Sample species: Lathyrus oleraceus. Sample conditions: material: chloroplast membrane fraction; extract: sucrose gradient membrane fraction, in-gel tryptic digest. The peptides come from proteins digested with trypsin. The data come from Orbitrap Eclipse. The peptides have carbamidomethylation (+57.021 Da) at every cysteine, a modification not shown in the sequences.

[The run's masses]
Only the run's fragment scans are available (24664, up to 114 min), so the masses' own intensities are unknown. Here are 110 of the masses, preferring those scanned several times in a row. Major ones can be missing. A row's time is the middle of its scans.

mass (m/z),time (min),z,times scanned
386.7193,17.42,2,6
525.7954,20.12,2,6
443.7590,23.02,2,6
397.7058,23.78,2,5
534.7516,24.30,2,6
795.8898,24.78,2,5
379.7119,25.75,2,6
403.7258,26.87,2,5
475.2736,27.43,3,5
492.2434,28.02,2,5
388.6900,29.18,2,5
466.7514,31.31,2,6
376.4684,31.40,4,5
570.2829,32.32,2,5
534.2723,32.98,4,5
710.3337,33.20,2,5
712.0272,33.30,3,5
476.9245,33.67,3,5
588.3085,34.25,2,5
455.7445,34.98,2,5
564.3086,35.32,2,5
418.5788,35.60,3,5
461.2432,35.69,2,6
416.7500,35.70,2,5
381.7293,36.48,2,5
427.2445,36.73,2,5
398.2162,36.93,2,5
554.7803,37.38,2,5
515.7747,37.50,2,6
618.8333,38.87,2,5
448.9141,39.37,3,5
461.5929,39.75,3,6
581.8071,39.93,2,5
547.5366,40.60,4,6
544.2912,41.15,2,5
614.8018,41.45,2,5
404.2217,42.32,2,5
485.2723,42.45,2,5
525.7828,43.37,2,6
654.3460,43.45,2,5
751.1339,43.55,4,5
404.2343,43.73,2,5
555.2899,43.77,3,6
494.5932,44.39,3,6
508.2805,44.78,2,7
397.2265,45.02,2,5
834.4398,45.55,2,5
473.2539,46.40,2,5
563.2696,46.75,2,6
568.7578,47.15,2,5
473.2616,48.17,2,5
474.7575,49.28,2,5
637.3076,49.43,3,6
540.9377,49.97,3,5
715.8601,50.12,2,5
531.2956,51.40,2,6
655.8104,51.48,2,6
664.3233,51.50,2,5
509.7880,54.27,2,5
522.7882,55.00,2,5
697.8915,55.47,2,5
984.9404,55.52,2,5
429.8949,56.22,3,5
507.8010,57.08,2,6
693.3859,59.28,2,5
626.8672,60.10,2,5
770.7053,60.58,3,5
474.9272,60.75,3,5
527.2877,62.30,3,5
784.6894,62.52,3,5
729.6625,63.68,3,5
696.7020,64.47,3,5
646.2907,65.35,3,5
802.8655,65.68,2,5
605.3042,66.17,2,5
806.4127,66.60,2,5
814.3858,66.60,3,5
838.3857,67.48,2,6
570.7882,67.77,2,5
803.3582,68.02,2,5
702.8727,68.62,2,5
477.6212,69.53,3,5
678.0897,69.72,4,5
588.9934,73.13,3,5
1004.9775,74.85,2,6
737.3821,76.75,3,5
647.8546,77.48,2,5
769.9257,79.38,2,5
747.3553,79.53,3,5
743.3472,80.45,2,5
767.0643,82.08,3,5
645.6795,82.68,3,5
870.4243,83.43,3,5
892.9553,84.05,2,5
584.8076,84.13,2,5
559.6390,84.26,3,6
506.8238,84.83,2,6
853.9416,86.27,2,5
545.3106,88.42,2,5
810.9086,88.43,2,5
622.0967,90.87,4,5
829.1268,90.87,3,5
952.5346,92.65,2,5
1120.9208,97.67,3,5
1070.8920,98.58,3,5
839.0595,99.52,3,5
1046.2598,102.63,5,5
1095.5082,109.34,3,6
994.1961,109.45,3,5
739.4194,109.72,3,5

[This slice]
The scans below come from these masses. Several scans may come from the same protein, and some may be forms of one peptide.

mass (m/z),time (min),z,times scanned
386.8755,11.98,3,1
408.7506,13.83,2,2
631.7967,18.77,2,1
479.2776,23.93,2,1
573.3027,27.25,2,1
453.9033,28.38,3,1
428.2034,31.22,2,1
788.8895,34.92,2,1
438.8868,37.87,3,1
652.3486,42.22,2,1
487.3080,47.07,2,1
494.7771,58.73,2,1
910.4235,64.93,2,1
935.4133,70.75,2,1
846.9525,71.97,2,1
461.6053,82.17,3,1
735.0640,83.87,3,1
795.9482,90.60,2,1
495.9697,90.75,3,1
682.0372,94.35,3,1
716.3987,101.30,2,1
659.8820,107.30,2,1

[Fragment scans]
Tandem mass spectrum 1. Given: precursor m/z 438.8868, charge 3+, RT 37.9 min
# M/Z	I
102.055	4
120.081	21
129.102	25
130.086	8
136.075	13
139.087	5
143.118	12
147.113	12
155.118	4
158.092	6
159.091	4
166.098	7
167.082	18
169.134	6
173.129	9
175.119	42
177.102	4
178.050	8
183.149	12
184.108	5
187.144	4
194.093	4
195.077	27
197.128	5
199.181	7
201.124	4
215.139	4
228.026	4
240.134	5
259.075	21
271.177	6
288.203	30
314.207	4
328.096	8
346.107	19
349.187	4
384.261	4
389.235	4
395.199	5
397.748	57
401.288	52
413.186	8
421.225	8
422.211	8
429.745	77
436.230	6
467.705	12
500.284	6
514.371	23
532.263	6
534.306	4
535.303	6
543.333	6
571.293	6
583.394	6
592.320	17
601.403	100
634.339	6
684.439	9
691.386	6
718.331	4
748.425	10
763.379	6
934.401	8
Fragment ions: 175.119 (y1+ +R), 532.263 (y4+ +HYG), 718.331 (y6+ +AD), 934.401 (y8+ +TD), 467.705 (y8++), 158.092 (y1-NH3+), 143.118 (a2+), 136.075 (imm Y)
Likeliest peptide: GIPITDADHYGR, probability 0.90
From: NAD(P)H-quinone oxidoreductase subunit U, chloroplastic (KIW84_053025, A0A9D4WP75)

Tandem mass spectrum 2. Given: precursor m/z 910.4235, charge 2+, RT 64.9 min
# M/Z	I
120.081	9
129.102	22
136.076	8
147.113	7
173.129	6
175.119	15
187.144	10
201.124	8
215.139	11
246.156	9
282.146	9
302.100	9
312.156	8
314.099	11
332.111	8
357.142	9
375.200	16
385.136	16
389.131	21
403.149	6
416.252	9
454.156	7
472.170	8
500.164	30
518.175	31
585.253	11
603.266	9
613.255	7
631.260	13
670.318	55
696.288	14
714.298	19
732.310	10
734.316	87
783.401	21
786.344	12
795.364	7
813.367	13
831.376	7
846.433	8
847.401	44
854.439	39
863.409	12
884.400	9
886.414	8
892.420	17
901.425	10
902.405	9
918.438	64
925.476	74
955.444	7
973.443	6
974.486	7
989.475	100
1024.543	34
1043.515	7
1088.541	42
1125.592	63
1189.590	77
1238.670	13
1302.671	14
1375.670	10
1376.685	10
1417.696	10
Fragment ions: 175.119 (y1+ +R), 246.156 (y2+ +A), 375.200 (y3+ +E), 734.316 (y6+ +PM[+15.9949]D), 847.401 (y7+ +L), 918.438 (y8+ +A), 989.475 (y9+ +A), 1088.541 (y10+ +V), 1189.590 (y11+ +T), 1302.671 (y12+ +I), 1417.696 (y13+ +D), 332.111 (b3+ +ESD), 403.149 (b4+ +A), 518.175 (b5+ +D), 631.260 (b6+ +I), 732.310 (b7+ +T), 831.376 (b8+ +V), 902.405 (b9+ +A), 973.443 (b10+ +A), 670.318 (y6-CH4SO+), 783.401 (y7-CH4SO+), 854.439 (y8-CH4SO+), 925.476 (y9-CH4SO+), 1024.543 (y10-CH4SO+), 1125.592 (y11-CH4SO+), 1238.670 (y12-CH4SO+), 314.099 (b3-H2O+), 385.136 (b4-H2O+), 500.164 (b5-H2O+), 613.255 (b6-H2O+), 714.298 (b7-H2O+), 813.367 (b8-H2O+), 884.400 (b9-H2O+), 955.444 (b10-H2O+), 603.266 (a6+), 901.425 (precursor-H2O++), 173.129 (internal TV-CO), 187.144 (internal IT-CO), 201.124 (internal TV), 215.139 (internal IT), 302.100 (internal DAD), 389.131 (internal SDAD)
Likeliest peptide: ESDADITVAALPM[+15.9949]DEAR, probability 0.99
From: Glucose-1-phosphate adenylyltransferase (KIW84_053106, A0A9D5AFT4)

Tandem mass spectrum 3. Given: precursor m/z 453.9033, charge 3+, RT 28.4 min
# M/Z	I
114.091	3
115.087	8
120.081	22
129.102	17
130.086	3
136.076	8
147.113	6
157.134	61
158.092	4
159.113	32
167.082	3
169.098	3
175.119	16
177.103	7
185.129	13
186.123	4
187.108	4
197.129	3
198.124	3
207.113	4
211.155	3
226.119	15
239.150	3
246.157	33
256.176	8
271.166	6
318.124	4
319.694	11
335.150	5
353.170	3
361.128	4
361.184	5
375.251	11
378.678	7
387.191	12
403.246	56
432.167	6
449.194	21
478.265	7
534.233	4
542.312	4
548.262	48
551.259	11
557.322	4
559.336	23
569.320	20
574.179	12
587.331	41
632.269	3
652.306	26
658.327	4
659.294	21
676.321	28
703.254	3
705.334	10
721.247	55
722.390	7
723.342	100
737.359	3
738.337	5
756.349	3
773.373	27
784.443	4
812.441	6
Fragment ions: 175.119 (y1+ +R), 335.150 (y2+ +C), 449.194 (y3+ +N), 548.262 (y4+ +V), 676.321 (y5+ +Q), 773.373 (y6+ +P), 387.191 (y6++), 256.176 (b2+ +RV), 403.246 (b3+ +F), 587.331 (b5+ +PS), 812.441 (b7+ +PQ), 158.092 (y1-NH3+), 318.124 (y2-NH3+), 432.167 (y3-NH3+), 659.294 (y5-NH3+), 756.349 (y6-NH3+), 378.678 (y6-NH3++), 239.150 (b2-NH3+), 120.081 (b2-NH3++), 569.320 (b5-H2O+), 375.251 (a3+), 559.336 (a5+), 784.443 (a7+), 198.124 (internal PQ-CO), 226.119 (internal PQ)
Likeliest peptide: RVFPSPQVNCR, probability 0.99
From: Sulfoquinovosyl transferase sqd2 (KIW84_034248, A0A9D4XY39)

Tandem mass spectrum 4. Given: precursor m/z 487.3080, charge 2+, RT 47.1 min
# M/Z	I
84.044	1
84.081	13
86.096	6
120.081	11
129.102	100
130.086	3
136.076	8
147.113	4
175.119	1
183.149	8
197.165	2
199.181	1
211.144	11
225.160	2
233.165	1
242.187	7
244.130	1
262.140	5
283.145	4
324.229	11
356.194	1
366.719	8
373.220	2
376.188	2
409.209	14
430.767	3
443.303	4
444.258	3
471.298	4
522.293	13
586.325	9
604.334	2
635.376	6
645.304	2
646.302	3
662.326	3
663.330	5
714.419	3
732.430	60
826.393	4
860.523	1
Fragment ions: 147.113 (y1+ +K), 262.140 (y2+ +D), 409.209 (y3+ +F), 522.293 (y4+ +L), 635.376 (y5+ +L), 732.430 (y6+ +P), 366.719 (y6++), 860.523 (y7+ +K), 430.767 (y7++), 242.187 (b2+ +LK), 129.102 (y1-H2O+), 130.086 (y1-NH3+), 244.130 (y2-H2O+), 714.419 (y6-H2O+), 225.160 (b2-NH3+), 183.149 (internal PL-CO), 211.144 (internal PL), 324.229 (internal PLL), 376.188 (internal LFD), 471.298 (internal PLLF), 586.325 (internal PLLFD), 84.081 (imm K-NH3), 86.096 (imm L/I), 120.081 (imm F)
Likeliest peptide: LKPLLFDK, probability 0.99
From: Sulfoquinovosyl transferase sqd2 (KIW84_034248, A0A9D4XY39)

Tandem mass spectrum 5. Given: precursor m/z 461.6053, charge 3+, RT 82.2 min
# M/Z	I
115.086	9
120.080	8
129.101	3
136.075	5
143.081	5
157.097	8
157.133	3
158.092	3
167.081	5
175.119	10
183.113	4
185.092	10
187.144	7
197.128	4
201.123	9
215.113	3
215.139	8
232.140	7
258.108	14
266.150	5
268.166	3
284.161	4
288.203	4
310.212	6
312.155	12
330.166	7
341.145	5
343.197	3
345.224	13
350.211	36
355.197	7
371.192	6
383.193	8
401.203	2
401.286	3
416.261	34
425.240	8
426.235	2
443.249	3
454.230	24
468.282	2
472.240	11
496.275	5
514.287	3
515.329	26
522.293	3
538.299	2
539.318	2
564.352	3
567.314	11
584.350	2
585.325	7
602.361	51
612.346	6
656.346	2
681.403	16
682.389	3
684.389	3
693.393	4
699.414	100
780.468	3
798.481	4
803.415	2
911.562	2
Fragment ions: 175.119 (y1+ +R), 232.140 (y2+ +G), 345.224 (y3+ +I), 416.261 (y4+ +A), 515.329 (y5+ +V), 602.361 (y6+ +S), 699.414 (y7+ +P), 350.211 (y7++), 798.481 (y8+ +V), 911.562 (y9+ +L), 143.081 (b2+ +AA), 258.108 (b3+ +D), 371.192 (b4+ +L), 472.240 (b5+ +T), 585.325 (b6+ +L), 684.389 (b7+ +V), 158.092 (y1-NH3+), 215.113 (y2-NH3+), 584.350 (y6-H2O+), 681.403 (y7-H2O+), 682.389 (y7-NH3+), 780.468 (y8-H2O+), 612.346 (y12-NH3++), 454.230 (b5-H2O+), 567.314 (b6-H2O+), 115.086 (a2+), 343.197 (a4+), 157.097 (internal PS-CO), 167.081 (internal PS-H2O), 185.092 (internal PS), 187.144 (internal LT-CO), 197.128 (internal VP), 215.139 (internal LT), 266.150 (internal VPS-H2O), 284.161 (internal VPS), 310.212 (internal LVP), 312.155 (internal DLT-H2O), 330.166 (internal DLT), 355.197 (internal PSVA), 401.203 (internal ADLT), 443.249 (internal DLTL), 468.282 (internal PSVAI)
Likeliest peptide: AADLTLVPSVAIGR, probability 0.99
From: Sulfoquinovosyl transferase sqd2 (KIW84_034248, A0A9D4XY39)

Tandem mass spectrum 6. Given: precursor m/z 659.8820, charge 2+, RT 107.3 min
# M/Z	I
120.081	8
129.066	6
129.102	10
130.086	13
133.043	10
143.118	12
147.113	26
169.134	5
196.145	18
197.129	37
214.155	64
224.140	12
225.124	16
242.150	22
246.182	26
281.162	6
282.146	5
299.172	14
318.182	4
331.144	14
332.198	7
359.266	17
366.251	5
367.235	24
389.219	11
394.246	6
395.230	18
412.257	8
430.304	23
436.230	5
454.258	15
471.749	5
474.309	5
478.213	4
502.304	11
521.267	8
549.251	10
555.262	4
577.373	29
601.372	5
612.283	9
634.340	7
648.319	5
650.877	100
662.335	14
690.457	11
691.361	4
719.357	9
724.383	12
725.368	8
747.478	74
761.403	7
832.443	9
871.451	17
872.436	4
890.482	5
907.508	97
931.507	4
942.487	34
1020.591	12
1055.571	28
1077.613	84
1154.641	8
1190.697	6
Fragment ions: 147.113 (y1+ +K), 246.182 (y2+ +V), 359.266 (y3+ +L), 430.304 (y4+ +A), 577.373 (y5+ +F), 690.457 (y6+ +L), 747.478 (y7+ +G), 907.508 (y8+ +C), 454.258 (y8++), 1020.591 (y9+ +L), 1077.613 (y10+ +G), 1190.697 (y11+ +L), 242.150 (b2+ +QL), 299.172 (b3+ +G), 412.257 (b4+ +L), 129.102 (y1-H2O+), 130.086 (y1-NH3+), 890.482 (y8-NH3+), 224.140 (b2-H2O+), 225.124 (b2-NH3+), 281.162 (b3-H2O+), 282.146 (b3-NH3+), 394.246 (b4-H2O+), 395.230 (b4-NH3+), 555.262 (b5-NH3+), 612.283 (b6-NH3+), 724.383 (b7-H2O+), 725.368 (b7-NH3+), 871.451 (b8-H2O+), 872.436 (b8-NH3+), 942.487 (b9-H2O+), 1055.571 (b10-H2O+), 1154.641 (b11-H2O+), 214.155 (a2+), 650.877 (precursor-H2O++), 318.182 (internal GLF), 331.144 (internal GLC), 332.198 (internal LFA), 389.219 (internal GLFA), 478.213 (internal CGLF), 120.081 (imm F), 133.043 (imm C(cam))
Likeliest peptide: QLGLCGLFALVK, probability 0.99
From: Embryo defective 1273 (KIW84_060512, A0A9D5A5A8)

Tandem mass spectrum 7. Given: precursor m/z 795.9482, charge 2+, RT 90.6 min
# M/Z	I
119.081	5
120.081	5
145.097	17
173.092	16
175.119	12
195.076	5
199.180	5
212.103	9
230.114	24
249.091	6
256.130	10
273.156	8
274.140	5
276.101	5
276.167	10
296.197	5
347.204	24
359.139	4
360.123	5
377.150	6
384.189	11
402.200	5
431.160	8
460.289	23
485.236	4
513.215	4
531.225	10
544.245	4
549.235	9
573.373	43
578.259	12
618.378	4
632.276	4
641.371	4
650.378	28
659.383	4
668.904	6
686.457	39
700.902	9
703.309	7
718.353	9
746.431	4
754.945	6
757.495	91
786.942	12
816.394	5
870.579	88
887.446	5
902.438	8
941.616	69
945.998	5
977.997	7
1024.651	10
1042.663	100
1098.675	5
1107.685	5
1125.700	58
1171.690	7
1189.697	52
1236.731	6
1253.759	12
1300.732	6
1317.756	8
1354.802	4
Fragment ions: 175.119 (y1+ +R), 276.167 (y2+ +T), 347.204 (y3+ +A), 460.289 (y4+ +L), 573.373 (y5+ +L), 686.457 (y6+ +I), 757.495 (y7+ +A), 870.579 (y8+ +L), 941.616 (y9+ +A), 1042.663 (y10+ +T), 1189.697 (y11+ +M[+15.9949]), 1317.756 (y12+ +Q), 659.383 (y12++), 173.092 (b2+ +TA), 274.140 (b3+ +T), 402.200 (b4+ +Q), 549.235 (b5+ +M[+15.9949]), 1024.651 (y10-H2O+), 1125.700 (y11-CH4SO+), 1171.690 (y11-H2O+), 1253.759 (y12-CH4SO+), 1300.732 (y12-NH3+), 650.378 (y12-H2O++), 1354.802 (y13-CH4SO+), 700.902 (y13-H2O++), 256.130 (b3-H2O+), 384.189 (b4-H2O+), 485.236 (b5-CH4SO+), 531.225 (b5-H2O+), 632.276 (b6-H2O+), 703.309 (b7-H2O+), 816.394 (b8-H2O+), 145.097 (a2+), 786.942 (precursor-H2O++), 212.103 (internal TQ-H2O), 230.114 (internal TQ), 249.091 (internal M[+15.9949]T), 276.101 (internal QM[+15.9949]), 359.139 (internal TQM[+15.9949]-H2O), 377.150 (internal TQM[+15.9949])
Likeliest peptide: TATQM[+15.9949]TALAILLATR, probability 0.99
From: Phosphoenolpyruvate carboxylase 4 (KIW84_013924, A0A9D5BLR0)

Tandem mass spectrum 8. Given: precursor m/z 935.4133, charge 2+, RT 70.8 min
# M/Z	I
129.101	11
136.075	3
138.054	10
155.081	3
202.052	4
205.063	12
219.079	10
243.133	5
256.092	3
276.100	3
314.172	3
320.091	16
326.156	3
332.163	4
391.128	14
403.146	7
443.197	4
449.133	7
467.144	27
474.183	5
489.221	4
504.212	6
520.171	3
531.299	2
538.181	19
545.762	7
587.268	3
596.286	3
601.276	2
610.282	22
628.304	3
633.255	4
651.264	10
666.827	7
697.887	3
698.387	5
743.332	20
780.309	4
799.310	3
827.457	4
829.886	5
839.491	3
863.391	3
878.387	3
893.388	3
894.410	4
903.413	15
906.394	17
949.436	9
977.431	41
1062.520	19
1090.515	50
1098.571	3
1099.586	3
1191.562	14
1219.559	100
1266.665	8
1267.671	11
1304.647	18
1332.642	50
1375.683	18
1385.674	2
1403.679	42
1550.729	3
Fragment ions: 467.144 (y4+), 538.181 (y5+ +A), 651.264 (y6+ +L), 780.309 (y7+ +E), 893.388 (y8+ +L), 628.304 (b6+), 743.332 (b7+ +D), 906.394 (b8+ +Y), 977.431 (b9+ +A), 489.221 (b9++), 1090.515 (b10+ +L), 545.762 (b10++), 1219.559 (b11+ +E), 610.282 (b11++), 1332.642 (b12+ +L), 666.827 (b12++), 1403.679 (b13+ +A), 403.146 (y4-CH4SO+), 449.133 (y4-H2O+), 474.183 (y5-CH4SO+), 520.171 (y5-H2O+), 587.268 (y6-CH4SO+), 633.255 (y6-H2O+), 601.276 (b11-H2O++), 1385.674 (b13-H2O+), 949.436 (a9+), 1062.520 (a10+), 1191.562 (a11+), 1304.647 (a12+), 1375.683 (a13+), 903.413 (precursor-CH4SO++), 205.063 (internal M[+15.9949]G), 219.079 (internal AM[+15.9949]), 243.133 (internal LE), 276.100 (internal AM[+15.9949]G), 314.172 (internal ALE), 320.091 (internal M[+15.9949]GD), 332.163 (internal LAM[+15.9949]), 391.128 (internal AM[+15.9949]GD), 136.075 (imm Y)
Likeliest peptide: GAVERDDYALELAM[+15.9949]GDE, probability 0.99
From: Ferredoxin (KIW84_042422, A0A9D4XCQ0)

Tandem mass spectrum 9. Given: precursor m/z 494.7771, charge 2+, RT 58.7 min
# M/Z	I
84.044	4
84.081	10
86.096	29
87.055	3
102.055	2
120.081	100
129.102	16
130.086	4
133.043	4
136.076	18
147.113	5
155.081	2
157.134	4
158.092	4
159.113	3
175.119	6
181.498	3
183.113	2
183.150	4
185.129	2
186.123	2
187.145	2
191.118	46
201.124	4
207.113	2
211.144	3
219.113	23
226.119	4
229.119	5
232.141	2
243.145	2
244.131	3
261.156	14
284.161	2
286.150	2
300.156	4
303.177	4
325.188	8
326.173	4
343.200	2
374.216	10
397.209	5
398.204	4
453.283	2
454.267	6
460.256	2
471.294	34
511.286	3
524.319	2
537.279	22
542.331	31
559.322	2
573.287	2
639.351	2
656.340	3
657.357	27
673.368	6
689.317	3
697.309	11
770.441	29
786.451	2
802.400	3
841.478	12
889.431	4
Fragment ions: 147.113 (y1+ +K), 261.156 (y2+ +N), 471.294 (y4+ +PL), 542.331 (y5+ +A), 657.357 (y6+ +D), 770.441 (y7+ +L), 841.478 (y8+ +A), 219.113 (b2+ +FA), 129.102 (y1-H2O+), 130.086 (y1-NH3+), 243.145 (y2-H2O+), 244.131 (y2-NH3+), 453.283 (y4-H2O+), 454.267 (y4-NH3+), 639.351 (y6-H2O+), 191.118 (a2+), 157.134 (internal AL-CO), 183.150 (internal PL-CO), 185.129 (internal AL), 201.124 (internal LD-CO), 211.144 (internal PL), 229.119 (internal LD), 300.156 (internal ALD), 325.188 (internal PLN), 397.209 (internal LDAP), 84.081 (imm K-NH3), 86.096 (imm L/I), 87.055 (imm N), 120.081 (imm F)
Likeliest peptide: FALDAPLNK, probability 0.95
From: 12-oxophytodienoate reductase 11 (OPDAR, Q9AVK9)
Probably co-isolated: KFPSVNLCYAAGR/3 at m/z 494.92, with 175.119 (y1+), 232.141 (y2+), 303.177 (y3+), 374.216 (y4+), 460.256 (b4+), 537.279 (y5+), 559.322 (b5+), 673.368 (b6+), 697.309 (y6+), 786.451 (b7+)

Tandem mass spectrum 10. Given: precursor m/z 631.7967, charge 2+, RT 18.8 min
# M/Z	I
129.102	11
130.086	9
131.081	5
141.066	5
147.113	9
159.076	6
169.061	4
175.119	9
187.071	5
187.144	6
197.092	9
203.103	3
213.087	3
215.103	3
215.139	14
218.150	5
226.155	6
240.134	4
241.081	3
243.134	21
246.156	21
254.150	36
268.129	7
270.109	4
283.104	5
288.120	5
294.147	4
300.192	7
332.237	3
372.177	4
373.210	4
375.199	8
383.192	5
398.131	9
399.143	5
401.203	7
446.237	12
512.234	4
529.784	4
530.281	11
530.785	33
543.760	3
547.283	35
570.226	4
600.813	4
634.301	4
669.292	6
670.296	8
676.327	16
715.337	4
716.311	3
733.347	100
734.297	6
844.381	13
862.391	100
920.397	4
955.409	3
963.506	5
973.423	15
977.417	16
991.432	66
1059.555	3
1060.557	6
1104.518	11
Fragment ions: 175.119 (y1+ +R), 246.156 (y2+ +A), 375.199 (y3+ +E), 446.237 (y4+ +A), 547.283 (y5+ +T), 676.327 (y6+ +E), 733.347 (y7+ +G), 862.391 (y8+ +E), 991.432 (y9+ +E), 1104.518 (y10+ +L), 159.076 (b2+ +GT), 401.203 (b4+ +LE), 716.311 (b7+ +EGE), 715.337 (y7-H2O+), 844.381 (y8-H2O+), 973.423 (y9-H2O+), 543.760 (y10-H2O++), 141.066 (b2-H2O+), 254.150 (b3-H2O+), 383.192 (b4-H2O+), 512.234 (b5-H2O+), 131.081 (a2+), 373.210 (a4+), 169.061 (internal EG-H2O), 187.071 (internal EG), 187.144 (internal TL-CO), 215.139 (internal TL), 243.134 (internal LE), 270.109 (internal GET-H2O), 288.120 (internal GET), 372.177 (internal LEE)
Likeliest peptide: GTLEEGETAEAR, probability 0.99
From: J domain-containing protein (KIW84_053951, A0A9D4WU31)

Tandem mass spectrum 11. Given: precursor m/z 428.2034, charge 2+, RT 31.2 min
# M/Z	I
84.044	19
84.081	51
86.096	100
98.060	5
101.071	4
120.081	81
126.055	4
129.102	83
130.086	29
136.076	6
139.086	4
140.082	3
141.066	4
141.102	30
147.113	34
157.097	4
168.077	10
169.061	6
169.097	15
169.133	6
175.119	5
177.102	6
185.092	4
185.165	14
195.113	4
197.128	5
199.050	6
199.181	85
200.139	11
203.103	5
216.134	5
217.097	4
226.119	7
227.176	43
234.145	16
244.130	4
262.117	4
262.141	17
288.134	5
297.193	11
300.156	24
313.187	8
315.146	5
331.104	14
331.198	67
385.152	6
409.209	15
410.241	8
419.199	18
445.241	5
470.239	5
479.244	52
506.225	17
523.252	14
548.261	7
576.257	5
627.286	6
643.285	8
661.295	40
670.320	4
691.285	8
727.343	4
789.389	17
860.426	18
Fragment ions: 147.113 (y1+ +K), 262.141 (y2+ +D), 409.209 (y3+ +F), 523.252 (y4+ +N), 670.320 (y5+ +F), 727.343 (y6+ +G), 129.102 (y1-H2O+), 130.086 (y1-NH3+), 244.130 (y2-H2O+), 506.225 (y4-NH3+), 168.077 (b2-H2O+), 169.061 (b2-NH3+), 315.146 (b3-H2O+), 576.257 (b5-H2O+), 691.285 (b6-H2O+), 101.071 (a1+), 419.199 (precursor-H2O++), 84.044 (imm Q-NH3), 84.081 (imm K-NH3), 120.081 (imm F)
Likeliest peptide: QGFNFDK, probability 0.99
From: NAD(P)-binding domain-containing protein (KIW84_045781, A0A9D5AXM8)

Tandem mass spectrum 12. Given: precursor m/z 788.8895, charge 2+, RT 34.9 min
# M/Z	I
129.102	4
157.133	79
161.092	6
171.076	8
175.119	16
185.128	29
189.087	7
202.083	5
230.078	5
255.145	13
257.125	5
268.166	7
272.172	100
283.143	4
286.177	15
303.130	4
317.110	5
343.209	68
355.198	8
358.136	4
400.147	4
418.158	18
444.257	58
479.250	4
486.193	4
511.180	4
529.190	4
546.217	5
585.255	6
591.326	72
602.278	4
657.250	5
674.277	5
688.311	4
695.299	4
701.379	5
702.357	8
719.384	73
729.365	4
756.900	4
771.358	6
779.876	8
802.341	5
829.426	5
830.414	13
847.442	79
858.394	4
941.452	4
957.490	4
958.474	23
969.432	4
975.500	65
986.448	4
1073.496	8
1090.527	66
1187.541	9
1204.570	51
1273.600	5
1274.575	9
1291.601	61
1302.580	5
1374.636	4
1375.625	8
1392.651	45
Fragment ions: 175.119 (y1+ +R), 272.172 (y2+ +P), 343.209 (y3+ +A), 444.257 (y4+ +T), 591.326 (y5+ +F), 719.384 (y6+ +Q), 847.442 (y7+ +Q), 975.500 (y8+ +Q), 1090.527 (y9+ +D), 1204.570 (y10+ +N), 1291.601 (y11+ +S), 1392.651 (y12+ +T), 185.128 (b2+ +AI), 286.177 (b3+ +T), 602.278 (b6+ +SND), 858.394 (b8+ +QQ), 986.448 (b9+ +Q), 255.145 (y2-NH3+), 701.379 (y6-H2O+), 702.357 (y6-NH3+), 829.426 (y7-H2O+), 830.414 (y7-NH3+), 957.490 (y8-H2O+), 958.474 (y8-NH3+), 479.250 (y8-H2O++), 1073.496 (y9-NH3+), 1187.541 (y10-NH3+), 1273.600 (y11-H2O+), 1274.575 (y11-NH3+), 1374.636 (y12-H2O+), 1375.625 (y12-NH3+), 688.311 (y12-NH3++), 268.166 (b3-H2O+), 355.198 (b4-H2O+), 585.255 (b6-NH3+), 969.432 (b9-NH3+), 157.133 (a2+), 779.876 (precursor-H2O++), 161.092 (internal TS-CO), 171.076 (internal TS-H2O), 189.087 (internal TS), 202.083 (internal SN), 230.078 (internal ND), 257.125 (internal QQ), 303.130 (internal TSN), 317.110 (internal SND), 358.136 (internal NDQ), 418.158 (internal TSND), 486.193 (internal NDQQ)
Likeliest peptide: AITSNDQQQFTAPR, probability 0.99
From: 12-oxophytodienoate reductase 11 (OPDAR, Q9AVK9)

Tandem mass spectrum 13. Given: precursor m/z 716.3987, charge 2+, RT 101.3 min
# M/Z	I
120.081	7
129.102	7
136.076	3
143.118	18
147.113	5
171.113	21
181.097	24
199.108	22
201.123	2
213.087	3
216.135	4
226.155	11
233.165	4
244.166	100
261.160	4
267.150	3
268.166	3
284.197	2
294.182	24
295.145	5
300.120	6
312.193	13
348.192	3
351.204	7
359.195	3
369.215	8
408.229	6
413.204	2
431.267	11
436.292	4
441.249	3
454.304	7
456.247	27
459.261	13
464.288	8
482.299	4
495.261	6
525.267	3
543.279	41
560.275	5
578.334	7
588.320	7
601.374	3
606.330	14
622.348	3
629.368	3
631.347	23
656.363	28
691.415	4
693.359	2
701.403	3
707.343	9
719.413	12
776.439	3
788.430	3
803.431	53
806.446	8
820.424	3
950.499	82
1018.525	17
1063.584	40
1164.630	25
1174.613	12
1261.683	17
Fragment ions: 147.113 (y1+ +K), 244.166 (y2+ +P), 359.195 (y3+ +D), 456.247 (y4+ +P), 543.279 (y5+ +S), 656.363 (y6+ +I), 803.431 (y7+ +F), 950.499 (y8+ +F), 1063.584 (y9+ +L), 1164.630 (y10+ +T), 1261.683 (y11+ +P), 631.347 (y11++), 171.113 (b2+ +GL), 268.166 (b3+ +P), 369.215 (b4+ +T), 482.299 (b5+ +L), 629.368 (b6+ +F), 776.439 (b7+ +F), 129.102 (y1-H2O+), 226.155 (y2-H2O+), 525.267 (y5-H2O+), 351.204 (b4-H2O+), 464.288 (b5-H2O+), 143.118 (a2+), 454.304 (a5+), 601.374 (a6+), 181.097 (internal PT-H2O), 199.108 (internal PT), 201.123 (internal IS), 213.087 (internal PD), 233.165 (internal LF-CO), 261.160 (internal LF), 267.150 (internal FF-CO), 294.182 (internal LPT-H2O), 295.145 (internal FF), 300.120 (internal SPD), 312.193 (internal LPT), 348.192 (internal FIS), 408.229 (internal LFF), 413.204 (internal ISPD), 459.261 (internal PTLF), 495.261 (internal FFIS), 606.330 (internal PTLFF), 719.413 (internal PTLFFI), 120.081 (imm F)
Likeliest peptide: GLPTLFFISPDPK, probability 0.99
From: Thioredoxin domain-containing protein (KIW84_056158, A0A9D4WYK3)

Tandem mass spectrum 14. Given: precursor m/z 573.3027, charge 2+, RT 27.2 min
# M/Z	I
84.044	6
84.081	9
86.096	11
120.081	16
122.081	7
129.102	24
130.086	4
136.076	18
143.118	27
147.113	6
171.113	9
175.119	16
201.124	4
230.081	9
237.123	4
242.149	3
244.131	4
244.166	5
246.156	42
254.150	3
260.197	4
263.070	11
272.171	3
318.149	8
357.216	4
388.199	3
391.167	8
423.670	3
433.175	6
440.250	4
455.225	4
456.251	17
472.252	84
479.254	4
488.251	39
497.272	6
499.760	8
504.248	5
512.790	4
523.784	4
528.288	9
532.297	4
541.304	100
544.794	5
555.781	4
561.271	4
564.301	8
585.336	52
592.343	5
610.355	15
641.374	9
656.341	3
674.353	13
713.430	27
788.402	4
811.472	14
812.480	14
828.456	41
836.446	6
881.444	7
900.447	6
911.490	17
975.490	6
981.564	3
Fragment ions: 175.119 (y1+ +R), 246.156 (y2+ +A), 472.252 (y4+ +PE), 585.336 (y5+ +L), 713.430 (y6+ +K), 357.216 (y6++), 828.456 (y7+ +D), 975.490 (y8+ +M[+15.9949]), 488.251 (y8++), 544.794 (y9++ +L), 171.113 (b2+ +GL), 318.149 (b3+ +M[+15.9949]), 433.175 (b4+ +D), 561.271 (b5+ +K), 674.353 (b6+ +L), 900.447 (b8+ +PE), 455.225 (y4-NH3+), 911.490 (y8-CH4SO+), 456.251 (y8-CH4SO++), 512.790 (y9-CH4SO++), 254.150 (b3-CH4SO+), 497.272 (b5-CH4SO+), 610.355 (b6-CH4SO+), 656.341 (b6-H2O+), 836.446 (b8-CH4SO+), 143.118 (a2+), 541.304 (precursor-CH4SO++), 564.301 (precursor-H2O++), 244.131 (internal DK), 263.070 (internal M[+15.9949]D), 391.167 (internal M[+15.9949]DK), 504.248 (internal LM[+15.9949]DK), 84.044 (imm E-H2O), 84.081 (imm K-NH3), 86.096 (imm L/I)
Likeliest peptide: GLM[+15.9949]DKLPEAR, probability 0.99
From: Sulfoquinovosyl transferase sqd2 (KIW84_034248, A0A9D4XY39)

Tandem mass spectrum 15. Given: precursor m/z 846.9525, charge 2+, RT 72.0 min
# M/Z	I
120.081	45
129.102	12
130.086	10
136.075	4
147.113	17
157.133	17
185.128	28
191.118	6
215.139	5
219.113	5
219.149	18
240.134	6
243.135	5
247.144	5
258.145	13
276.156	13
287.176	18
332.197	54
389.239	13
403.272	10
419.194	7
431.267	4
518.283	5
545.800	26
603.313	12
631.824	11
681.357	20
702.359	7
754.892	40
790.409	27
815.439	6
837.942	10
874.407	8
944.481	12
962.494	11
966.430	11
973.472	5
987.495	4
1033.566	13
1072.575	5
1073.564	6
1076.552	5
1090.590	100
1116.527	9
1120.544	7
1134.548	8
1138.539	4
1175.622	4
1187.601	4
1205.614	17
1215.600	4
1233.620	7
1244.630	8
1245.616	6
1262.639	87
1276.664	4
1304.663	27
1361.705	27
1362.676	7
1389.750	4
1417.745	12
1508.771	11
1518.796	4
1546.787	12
Fragment ions: 147.113 (y1+ +K), 276.156 (y2+ +E), 389.239 (y3+ +L), 518.283 (y4+ +E), 1033.566 (y8+), 1090.590 (y9+ +G), 545.800 (y9++), 1205.614 (y10+ +D), 1262.639 (y11+ +G), 631.824 (y11++), 1361.705 (y12+ +V), 681.357 (y12++), 1508.771 (y13+ +F), 754.892 (y13++), 790.409 (y14++ +A), 185.128 (b2+ +IA), 332.197 (b3+ +F), 431.267 (b4+ +V), 603.313 (b6+ +GD), 1076.552 (b10+), 1175.622 (b11+ +V), 1304.663 (b12+ +E), 1417.745 (b13+ +L), 1546.787 (b14+ +E), 129.102 (y1-H2O+), 130.086 (y1-NH3+), 258.145 (y2-H2O+), 1072.575 (y9-H2O+), 1073.564 (y9-NH3+), 1187.601 (y10-H2O+), 1244.630 (y11-H2O+), 1245.616 (y11-NH3+), 157.133 (a2+), 403.272 (a4+), 1276.664 (a12+), 1389.750 (a13+), 1518.796 (a14+), 837.942 (precursor-H2O++), 191.118 (internal AF-CO), 215.139 (internal EL-CO), 219.113 (internal AF), 219.149 (internal FV-CO), 243.135 (internal EL), 247.144 (internal FV), 419.194 (internal FVGD), 120.081 (imm F), 136.075 (imm Y)
Likeliest peptide: IAFVGDGPYRVELEK, probability 0.99
From: Sulfoquinovosyl transferase sqd2 (KIW84_034248, A0A9D4XY39)

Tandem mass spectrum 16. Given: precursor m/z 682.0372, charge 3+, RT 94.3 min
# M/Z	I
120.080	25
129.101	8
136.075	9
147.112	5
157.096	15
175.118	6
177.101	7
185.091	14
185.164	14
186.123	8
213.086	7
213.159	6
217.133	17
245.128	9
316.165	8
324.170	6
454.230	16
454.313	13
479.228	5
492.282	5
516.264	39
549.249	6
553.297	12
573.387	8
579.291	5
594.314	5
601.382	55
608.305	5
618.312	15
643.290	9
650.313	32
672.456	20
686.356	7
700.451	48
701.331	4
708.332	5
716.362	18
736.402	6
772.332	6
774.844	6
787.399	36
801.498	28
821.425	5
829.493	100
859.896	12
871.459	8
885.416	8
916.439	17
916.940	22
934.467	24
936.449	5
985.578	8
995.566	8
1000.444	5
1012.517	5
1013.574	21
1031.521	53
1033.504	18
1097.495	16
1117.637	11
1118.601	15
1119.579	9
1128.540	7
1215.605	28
Fragment ions: 147.112 (y1+ +K), 454.230 (y4+ +SGY), 553.297 (y5+ +V), 716.362 (y6+ +Y), 787.399 (y7+ +A), 934.467 (y8+ +F), 1031.521 (y9+ +P), 516.264 (y9++), 1215.605 (y11+ +PS), 608.305 (y11++), 454.313 (b4+), 601.382 (b5+ +F), 700.451 (b6+ +V), 829.493 (b7+ +E), 1013.574 (b9+ +PS), 129.101 (y1-H2O+), 995.566 (b9-H2O+), 573.387 (a5+), 672.456 (a6+), 801.498 (a7+), 985.578 (a9+), 157.096 (internal PS-CO), 185.091 (internal PS), 217.133 (internal PF-CO), 245.128 (internal PF), 316.165 (internal PFA), 479.228 (internal PFAY), 120.080 (imm F), 136.075 (imm Y)
Likeliest peptide: RIALFVEPSPFAYVSGYK, probability 0.99
From: Sulfoquinovosyl transferase sqd2 (KIW84_034248, A0A9D4XY39)
Probably co-isolated: NVFNLCSLPDLEGM[+15.9949]TYR/3 at m/z 682.32, with 175.118 (y1+), 643.290 (y5+), 772.332 (y6+), 885.416 (y7+), 1000.444 (y8+), 1097.495 (y9+)

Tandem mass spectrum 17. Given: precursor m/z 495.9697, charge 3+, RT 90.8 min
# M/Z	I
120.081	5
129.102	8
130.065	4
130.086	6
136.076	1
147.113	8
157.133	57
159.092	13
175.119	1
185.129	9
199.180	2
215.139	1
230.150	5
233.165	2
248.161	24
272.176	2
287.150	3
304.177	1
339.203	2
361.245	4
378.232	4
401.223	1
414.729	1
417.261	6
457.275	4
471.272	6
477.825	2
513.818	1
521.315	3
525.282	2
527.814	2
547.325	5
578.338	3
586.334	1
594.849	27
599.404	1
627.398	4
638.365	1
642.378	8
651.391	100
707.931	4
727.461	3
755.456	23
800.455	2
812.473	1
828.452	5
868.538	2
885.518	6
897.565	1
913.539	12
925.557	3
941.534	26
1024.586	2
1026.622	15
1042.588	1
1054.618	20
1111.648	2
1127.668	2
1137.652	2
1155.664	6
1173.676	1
Fragment ions: 147.113 (y1+ +K), 248.161 (y2+ +T), 361.245 (y3+ +I), 547.325 (y4+ +W), 885.518 (y7+ +PLQ), 521.315 (y8++ +R), 594.849 (y9++ +F), 651.391 (y10++ +L), 707.931 (y11++ +I), 185.129 (b2+ +AI), 129.102 (y1-H2O+), 130.086 (y1-NH3+), 230.150 (y2-H2O+), 1024.586 (y8-NH3+), 586.334 (y9-NH3++), 157.133 (a2+), 215.139 (internal IT), 304.177 (internal FR), 339.203 (internal PLQ), 417.261 (internal LFR), 525.282 (internal PLQW), 638.365 (internal PLQWI), 120.081 (imm F), 159.092 (imm W)
Likeliest peptide: AILFRPLQWITK, probability 0.99
From: Sulfoquinovosyl transferase sqd2 (KIW84_034248, A0A9D4XY39)

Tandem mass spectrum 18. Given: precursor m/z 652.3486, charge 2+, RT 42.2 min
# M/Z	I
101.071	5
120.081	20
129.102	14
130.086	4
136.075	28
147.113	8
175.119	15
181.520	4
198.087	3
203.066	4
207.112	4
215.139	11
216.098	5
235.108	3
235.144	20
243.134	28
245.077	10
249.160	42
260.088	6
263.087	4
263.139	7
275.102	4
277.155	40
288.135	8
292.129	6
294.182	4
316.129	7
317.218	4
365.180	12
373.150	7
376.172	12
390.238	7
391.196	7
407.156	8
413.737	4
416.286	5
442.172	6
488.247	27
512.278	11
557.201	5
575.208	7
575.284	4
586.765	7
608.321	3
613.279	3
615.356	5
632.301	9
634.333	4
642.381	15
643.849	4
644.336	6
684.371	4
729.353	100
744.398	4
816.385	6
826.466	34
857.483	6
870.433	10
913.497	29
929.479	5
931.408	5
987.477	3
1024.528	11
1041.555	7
Fragment ions: 147.113 (y1+ +K), 317.218 (y3+ +GL), 416.286 (y4+ +V), 642.381 (y6+ +PE), 826.466 (y8+ +PS), 413.737 (y8++), 913.497 (y9+ +S), 1041.555 (y10+ +Q), 263.139 (b2+ +VY), 391.196 (b3+ +Q), 575.284 (b5+ +SP), 987.477 (b9+), 129.102 (y1-H2O+), 130.086 (y1-NH3+), 1024.528 (y10-NH3+), 512.278 (y10-H2O++), 235.144 (a2+), 101.071 (imm Q), 136.075 (imm Y)
Likeliest peptide: VYQSPSPEVGLK, probability 0.99
From: CCHC-type domain-containing protein (KIW84_043917, A0A9D5APQ1)

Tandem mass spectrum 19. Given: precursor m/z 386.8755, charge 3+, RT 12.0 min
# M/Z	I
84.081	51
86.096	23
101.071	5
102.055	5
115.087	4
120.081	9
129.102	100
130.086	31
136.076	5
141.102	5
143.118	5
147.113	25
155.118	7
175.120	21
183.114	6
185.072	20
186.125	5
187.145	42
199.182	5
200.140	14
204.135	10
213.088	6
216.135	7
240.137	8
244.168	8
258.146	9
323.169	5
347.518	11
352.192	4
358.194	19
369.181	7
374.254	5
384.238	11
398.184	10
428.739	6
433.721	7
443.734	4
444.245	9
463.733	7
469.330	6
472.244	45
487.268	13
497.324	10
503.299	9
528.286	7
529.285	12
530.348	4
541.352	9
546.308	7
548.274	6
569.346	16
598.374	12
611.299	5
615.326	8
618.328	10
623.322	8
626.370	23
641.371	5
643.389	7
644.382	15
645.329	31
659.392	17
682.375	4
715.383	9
Fragment ions: 147.113 (y1+ +K), 374.254 (y3+ +AR), 503.299 (y4+ +E), 618.328 (y5+ +D), 715.383 (y6+ +P), 358.194 (y6++), 472.244 (y8++ +ID), 216.135 (b2+ +SK), 444.245 (b4+ +ID), 129.102 (y1-H2O+), 130.086 (y1-NH3+), 463.733 (y8-NH3++), 84.081 (imm K-NH3), 86.096 (imm L/I), 102.055 (imm E)
Likeliest peptide: SKIDPDEARK, probability 0.99
From: J domain-containing protein (KIW84_053951, A0A9D4WU31)

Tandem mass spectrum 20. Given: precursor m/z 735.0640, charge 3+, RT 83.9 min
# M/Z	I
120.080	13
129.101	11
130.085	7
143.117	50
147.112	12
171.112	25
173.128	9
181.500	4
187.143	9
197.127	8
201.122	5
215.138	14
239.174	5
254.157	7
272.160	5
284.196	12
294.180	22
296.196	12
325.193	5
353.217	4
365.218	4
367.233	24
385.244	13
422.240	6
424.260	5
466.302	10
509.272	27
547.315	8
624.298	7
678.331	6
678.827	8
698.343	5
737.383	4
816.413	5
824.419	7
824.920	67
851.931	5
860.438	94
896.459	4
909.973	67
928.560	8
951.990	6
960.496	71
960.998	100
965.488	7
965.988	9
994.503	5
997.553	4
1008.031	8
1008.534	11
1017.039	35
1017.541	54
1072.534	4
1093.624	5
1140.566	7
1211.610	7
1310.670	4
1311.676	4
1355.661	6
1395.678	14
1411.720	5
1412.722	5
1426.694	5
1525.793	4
Fragment ions: 147.112 (y1+ +K), 294.180 (y2+ +F), 365.218 (y3+ +A), 422.240 (y4+ +G), 509.272 (y5+ +S), 624.298 (y6+ +D), 737.383 (y7+ +L), 824.419 (y8+ +S), 1072.534 (y10+ +FT), 1395.678 (y13+ +PPE), 698.343 (y13++), 824.920 (y15++ +PR), 860.438 (y16++ +A), 909.973 (y17++ +V), 960.496 (y18++ +T), 1017.039 (y19++ +L), 171.112 (b2+ +AV), 284.196 (b3+ +L), 385.244 (b4+ +T), 129.101 (y1-H2O+), 130.085 (y1-NH3+), 816.413 (y15-NH3++), 851.931 (y16-NH3++), 951.990 (y18-NH3++), 1008.031 (y19-H2O++), 1008.534 (y19-NH3++), 367.233 (b4-H2O+), 466.302 (b5-H2O+), 143.117 (a2+), 173.128 (internal TV-CO), 187.143 (internal LT-CO), 197.127 (internal LT-H2O), 201.122 (internal TV), 215.138 (internal LT), 272.160 (internal TVA), 120.080 (imm F), 960.998 (y18++ isotope), 1017.541 (y19++ isotope)
Likeliest peptide: AVLTVAPRPPEFTSLDSGAFK, probability 0.99
From: Single-stranded DNA-binding protein why1 (KIW84_023628, A0A9D4YHY6)

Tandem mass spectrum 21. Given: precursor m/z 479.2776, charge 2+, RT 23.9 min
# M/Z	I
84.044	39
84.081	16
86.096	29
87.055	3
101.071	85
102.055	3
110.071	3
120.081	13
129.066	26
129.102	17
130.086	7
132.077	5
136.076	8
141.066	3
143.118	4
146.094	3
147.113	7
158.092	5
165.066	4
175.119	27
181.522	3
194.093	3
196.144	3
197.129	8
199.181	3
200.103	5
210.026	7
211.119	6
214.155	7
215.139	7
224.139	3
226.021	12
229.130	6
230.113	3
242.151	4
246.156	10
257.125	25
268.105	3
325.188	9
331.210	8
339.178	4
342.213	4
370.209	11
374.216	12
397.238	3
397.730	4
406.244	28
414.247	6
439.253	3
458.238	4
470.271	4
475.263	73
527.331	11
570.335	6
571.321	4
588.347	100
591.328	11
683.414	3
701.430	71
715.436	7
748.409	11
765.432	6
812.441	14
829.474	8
Fragment ions: 175.119 (y1+ +R), 246.156 (y2+ +A), 374.216 (y3+ +Q), 475.263 (y4+ +T), 588.347 (y5+ +L), 701.430 (y6+ +L), 129.066 (b2+ +GA), 257.125 (b3+ +Q), 370.209 (b4+ +L), 158.092 (y1-NH3+), 458.238 (y4-NH3+), 570.335 (y5-H2O+), 571.321 (y5-NH3+), 683.414 (y6-H2O+), 342.213 (y6-H2O++), 406.244 (y7-H2O++), 765.432 (b8-H2O+), 101.071 (a2+), 229.130 (a3+), 470.271 (precursor-H2O++), 197.129 (internal LT-H2O), 200.103 (internal AQ), 214.155 (internal QL-CO), 215.139 (internal LT), 230.113 (internal TQ), 242.151 (internal QL), 84.044 (imm Q-NH3), 86.096 (imm L/I)
Likeliest peptide: GAQLLTQAR, probability 0.99
From: Uncharacterized protein (KIW84_051609, A0A9D5AG92)

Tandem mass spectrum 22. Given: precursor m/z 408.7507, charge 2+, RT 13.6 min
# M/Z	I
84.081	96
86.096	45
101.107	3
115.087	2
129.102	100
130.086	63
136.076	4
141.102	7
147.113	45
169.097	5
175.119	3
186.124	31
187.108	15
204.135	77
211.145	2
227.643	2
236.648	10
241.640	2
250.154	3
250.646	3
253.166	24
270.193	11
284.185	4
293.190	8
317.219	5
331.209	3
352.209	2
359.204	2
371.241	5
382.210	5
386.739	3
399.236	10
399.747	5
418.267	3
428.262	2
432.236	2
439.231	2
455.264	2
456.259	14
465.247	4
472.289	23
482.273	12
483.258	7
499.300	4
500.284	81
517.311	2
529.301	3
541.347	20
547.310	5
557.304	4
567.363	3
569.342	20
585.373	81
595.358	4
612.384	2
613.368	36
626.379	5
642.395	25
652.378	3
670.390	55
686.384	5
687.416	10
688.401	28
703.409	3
Fragment ions: 147.113 (y1+ +K), 204.135 (y2+ +G), 317.219 (y3+ +I), 418.267 (y4+ +T), 547.310 (y5+ +E), 703.409 (y6+ +R), 352.209 (y6++), 270.193 (b2+ +LR), 399.236 (b3+ +E), 500.284 (b4+ +T), 250.646 (b4++), 613.368 (b5+ +I), 670.390 (b6+ +G), 129.102 (y1-H2O+), 130.086 (y1-NH3+), 186.124 (y2-H2O+), 187.108 (y2-NH3+), 529.301 (y5-H2O+), 686.384 (y6-NH3+), 253.166 (b2-NH3+), 382.210 (b3-NH3+), 482.273 (b4-H2O+), 483.258 (b4-NH3+), 241.640 (b4-H2O++), 595.358 (b5-H2O+), 652.378 (b6-H2O+), 371.241 (a3+), 472.289 (a4+), 585.373 (a5+), 642.395 (a6+), 399.747 (precursor-H2O++), 84.081 (imm K-NH3), 86.096 (imm L/I), 101.107 (imm K)
Likeliest peptide: LRETIGK, probability 0.99
From: Sulfoquinovosyl transferase sqd2 (KIW84_034248, A0A9D4XY39)

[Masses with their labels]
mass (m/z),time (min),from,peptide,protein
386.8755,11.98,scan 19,SKIDPDEARK,J domain-containing protein (A0A9D4WU31)
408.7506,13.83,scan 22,LRETIGK,Sulfoquinovosyl transferase sqd2 (A0A9D4XY39)
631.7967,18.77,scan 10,GTLEEGETAEAR,J domain-containing protein (A0A9D4WU31)
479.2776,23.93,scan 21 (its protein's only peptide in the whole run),GAQLLTQAR,Uncharacterized protein (A0A9D5AG92) (rests on one peptide)
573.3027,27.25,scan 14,GLM[+15.9949]DKLPEAR,Sulfoquinovosyl transferase sqd2 (A0A9D4XY39)
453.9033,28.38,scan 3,RVFPSPQVNCR,Sulfoquinovosyl transferase sqd2 (A0A9D4XY39)
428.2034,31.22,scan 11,QGFNFDK,NAD(P)-binding domain-containing protein (A0A9D5AXM8)
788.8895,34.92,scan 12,AITSNDQQQFTAPR,OPDAR
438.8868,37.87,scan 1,GIPITDADHYGR,"NAD(P)H-quinone oxidoreductase subunit U, chloroplastic (A0A9D4WP75)"
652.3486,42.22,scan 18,VYQSPSPEVGLK,CCHC-type domain-containing protein (A0A9D5APQ1)
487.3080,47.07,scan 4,LKPLLFDK,Sulfoquinovosyl transferase sqd2 (A0A9D4XY39)
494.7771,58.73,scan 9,FALDAPLNK,OPDAR
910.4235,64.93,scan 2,ESDADITVAALPM[+15.9949]DEAR,Glucose-1-phosphate adenylyltransferase (A0A9D5AFT4)
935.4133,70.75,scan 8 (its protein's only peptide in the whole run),GAVERDDYALELAM[+15.9949]GDE,Ferredoxin (A0A9D4XCQ0) (rests on one peptide)
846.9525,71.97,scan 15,IAFVGDGPYRVELEK,Sulfoquinovosyl transferase sqd2 (A0A9D4XY39)
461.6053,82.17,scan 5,AADLTLVPSVAIGR,Sulfoquinovosyl transferase sqd2 (A0A9D4XY39)
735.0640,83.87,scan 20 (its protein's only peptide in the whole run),AVLTVAPRPPEFTSLDSGAFK,Single-stranded DNA-binding protein why1 (A0A9D4YHY6) (rests on one peptide)
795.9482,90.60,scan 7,TATQM[+15.9949]TALAILLATR,Phosphoenolpyruvate carboxylase 4 (A0A9D5BLR0)
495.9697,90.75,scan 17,AILFRPLQWITK,Sulfoquinovosyl transferase sqd2 (A0A9D4XY39)
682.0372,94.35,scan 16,RIALFVEPSPFAYVSGYK,Sulfoquinovosyl transferase sqd2 (A0A9D4XY39)
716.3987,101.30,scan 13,GLPTLFFISPDPK,Thioredoxin domain-containing protein (A0A9D4WYK3)
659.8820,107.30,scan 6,QLGLCGLFALVK,Embryo defective 1273 (A0A9D5A5A8)

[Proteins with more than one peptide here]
- Scans 3, 4, 5, 14, 15, 16, 17 and 22: 8 peptides of Sulfoquinovosyl transferase sqd2 (KIW84_034248, A0A9D4XY39). These scans cover residues 105-122, 250-263, 328-352, 439-446, 448-454 and 489-511 of its 511 residues.
- Scans 9 and 12: 2 peptides of 12-oxophytodienoate reductase 11 (OPDAR, Q9AVK9). These scans cover residues 131-144 and 332-340 of its 371 residues.
- Scans 10 and 19: 2 peptides of J domain-containing protein (KIW84_053951, A0A9D4WU31). These scans cover residues 115-126 and 201-210 of its 270 residues.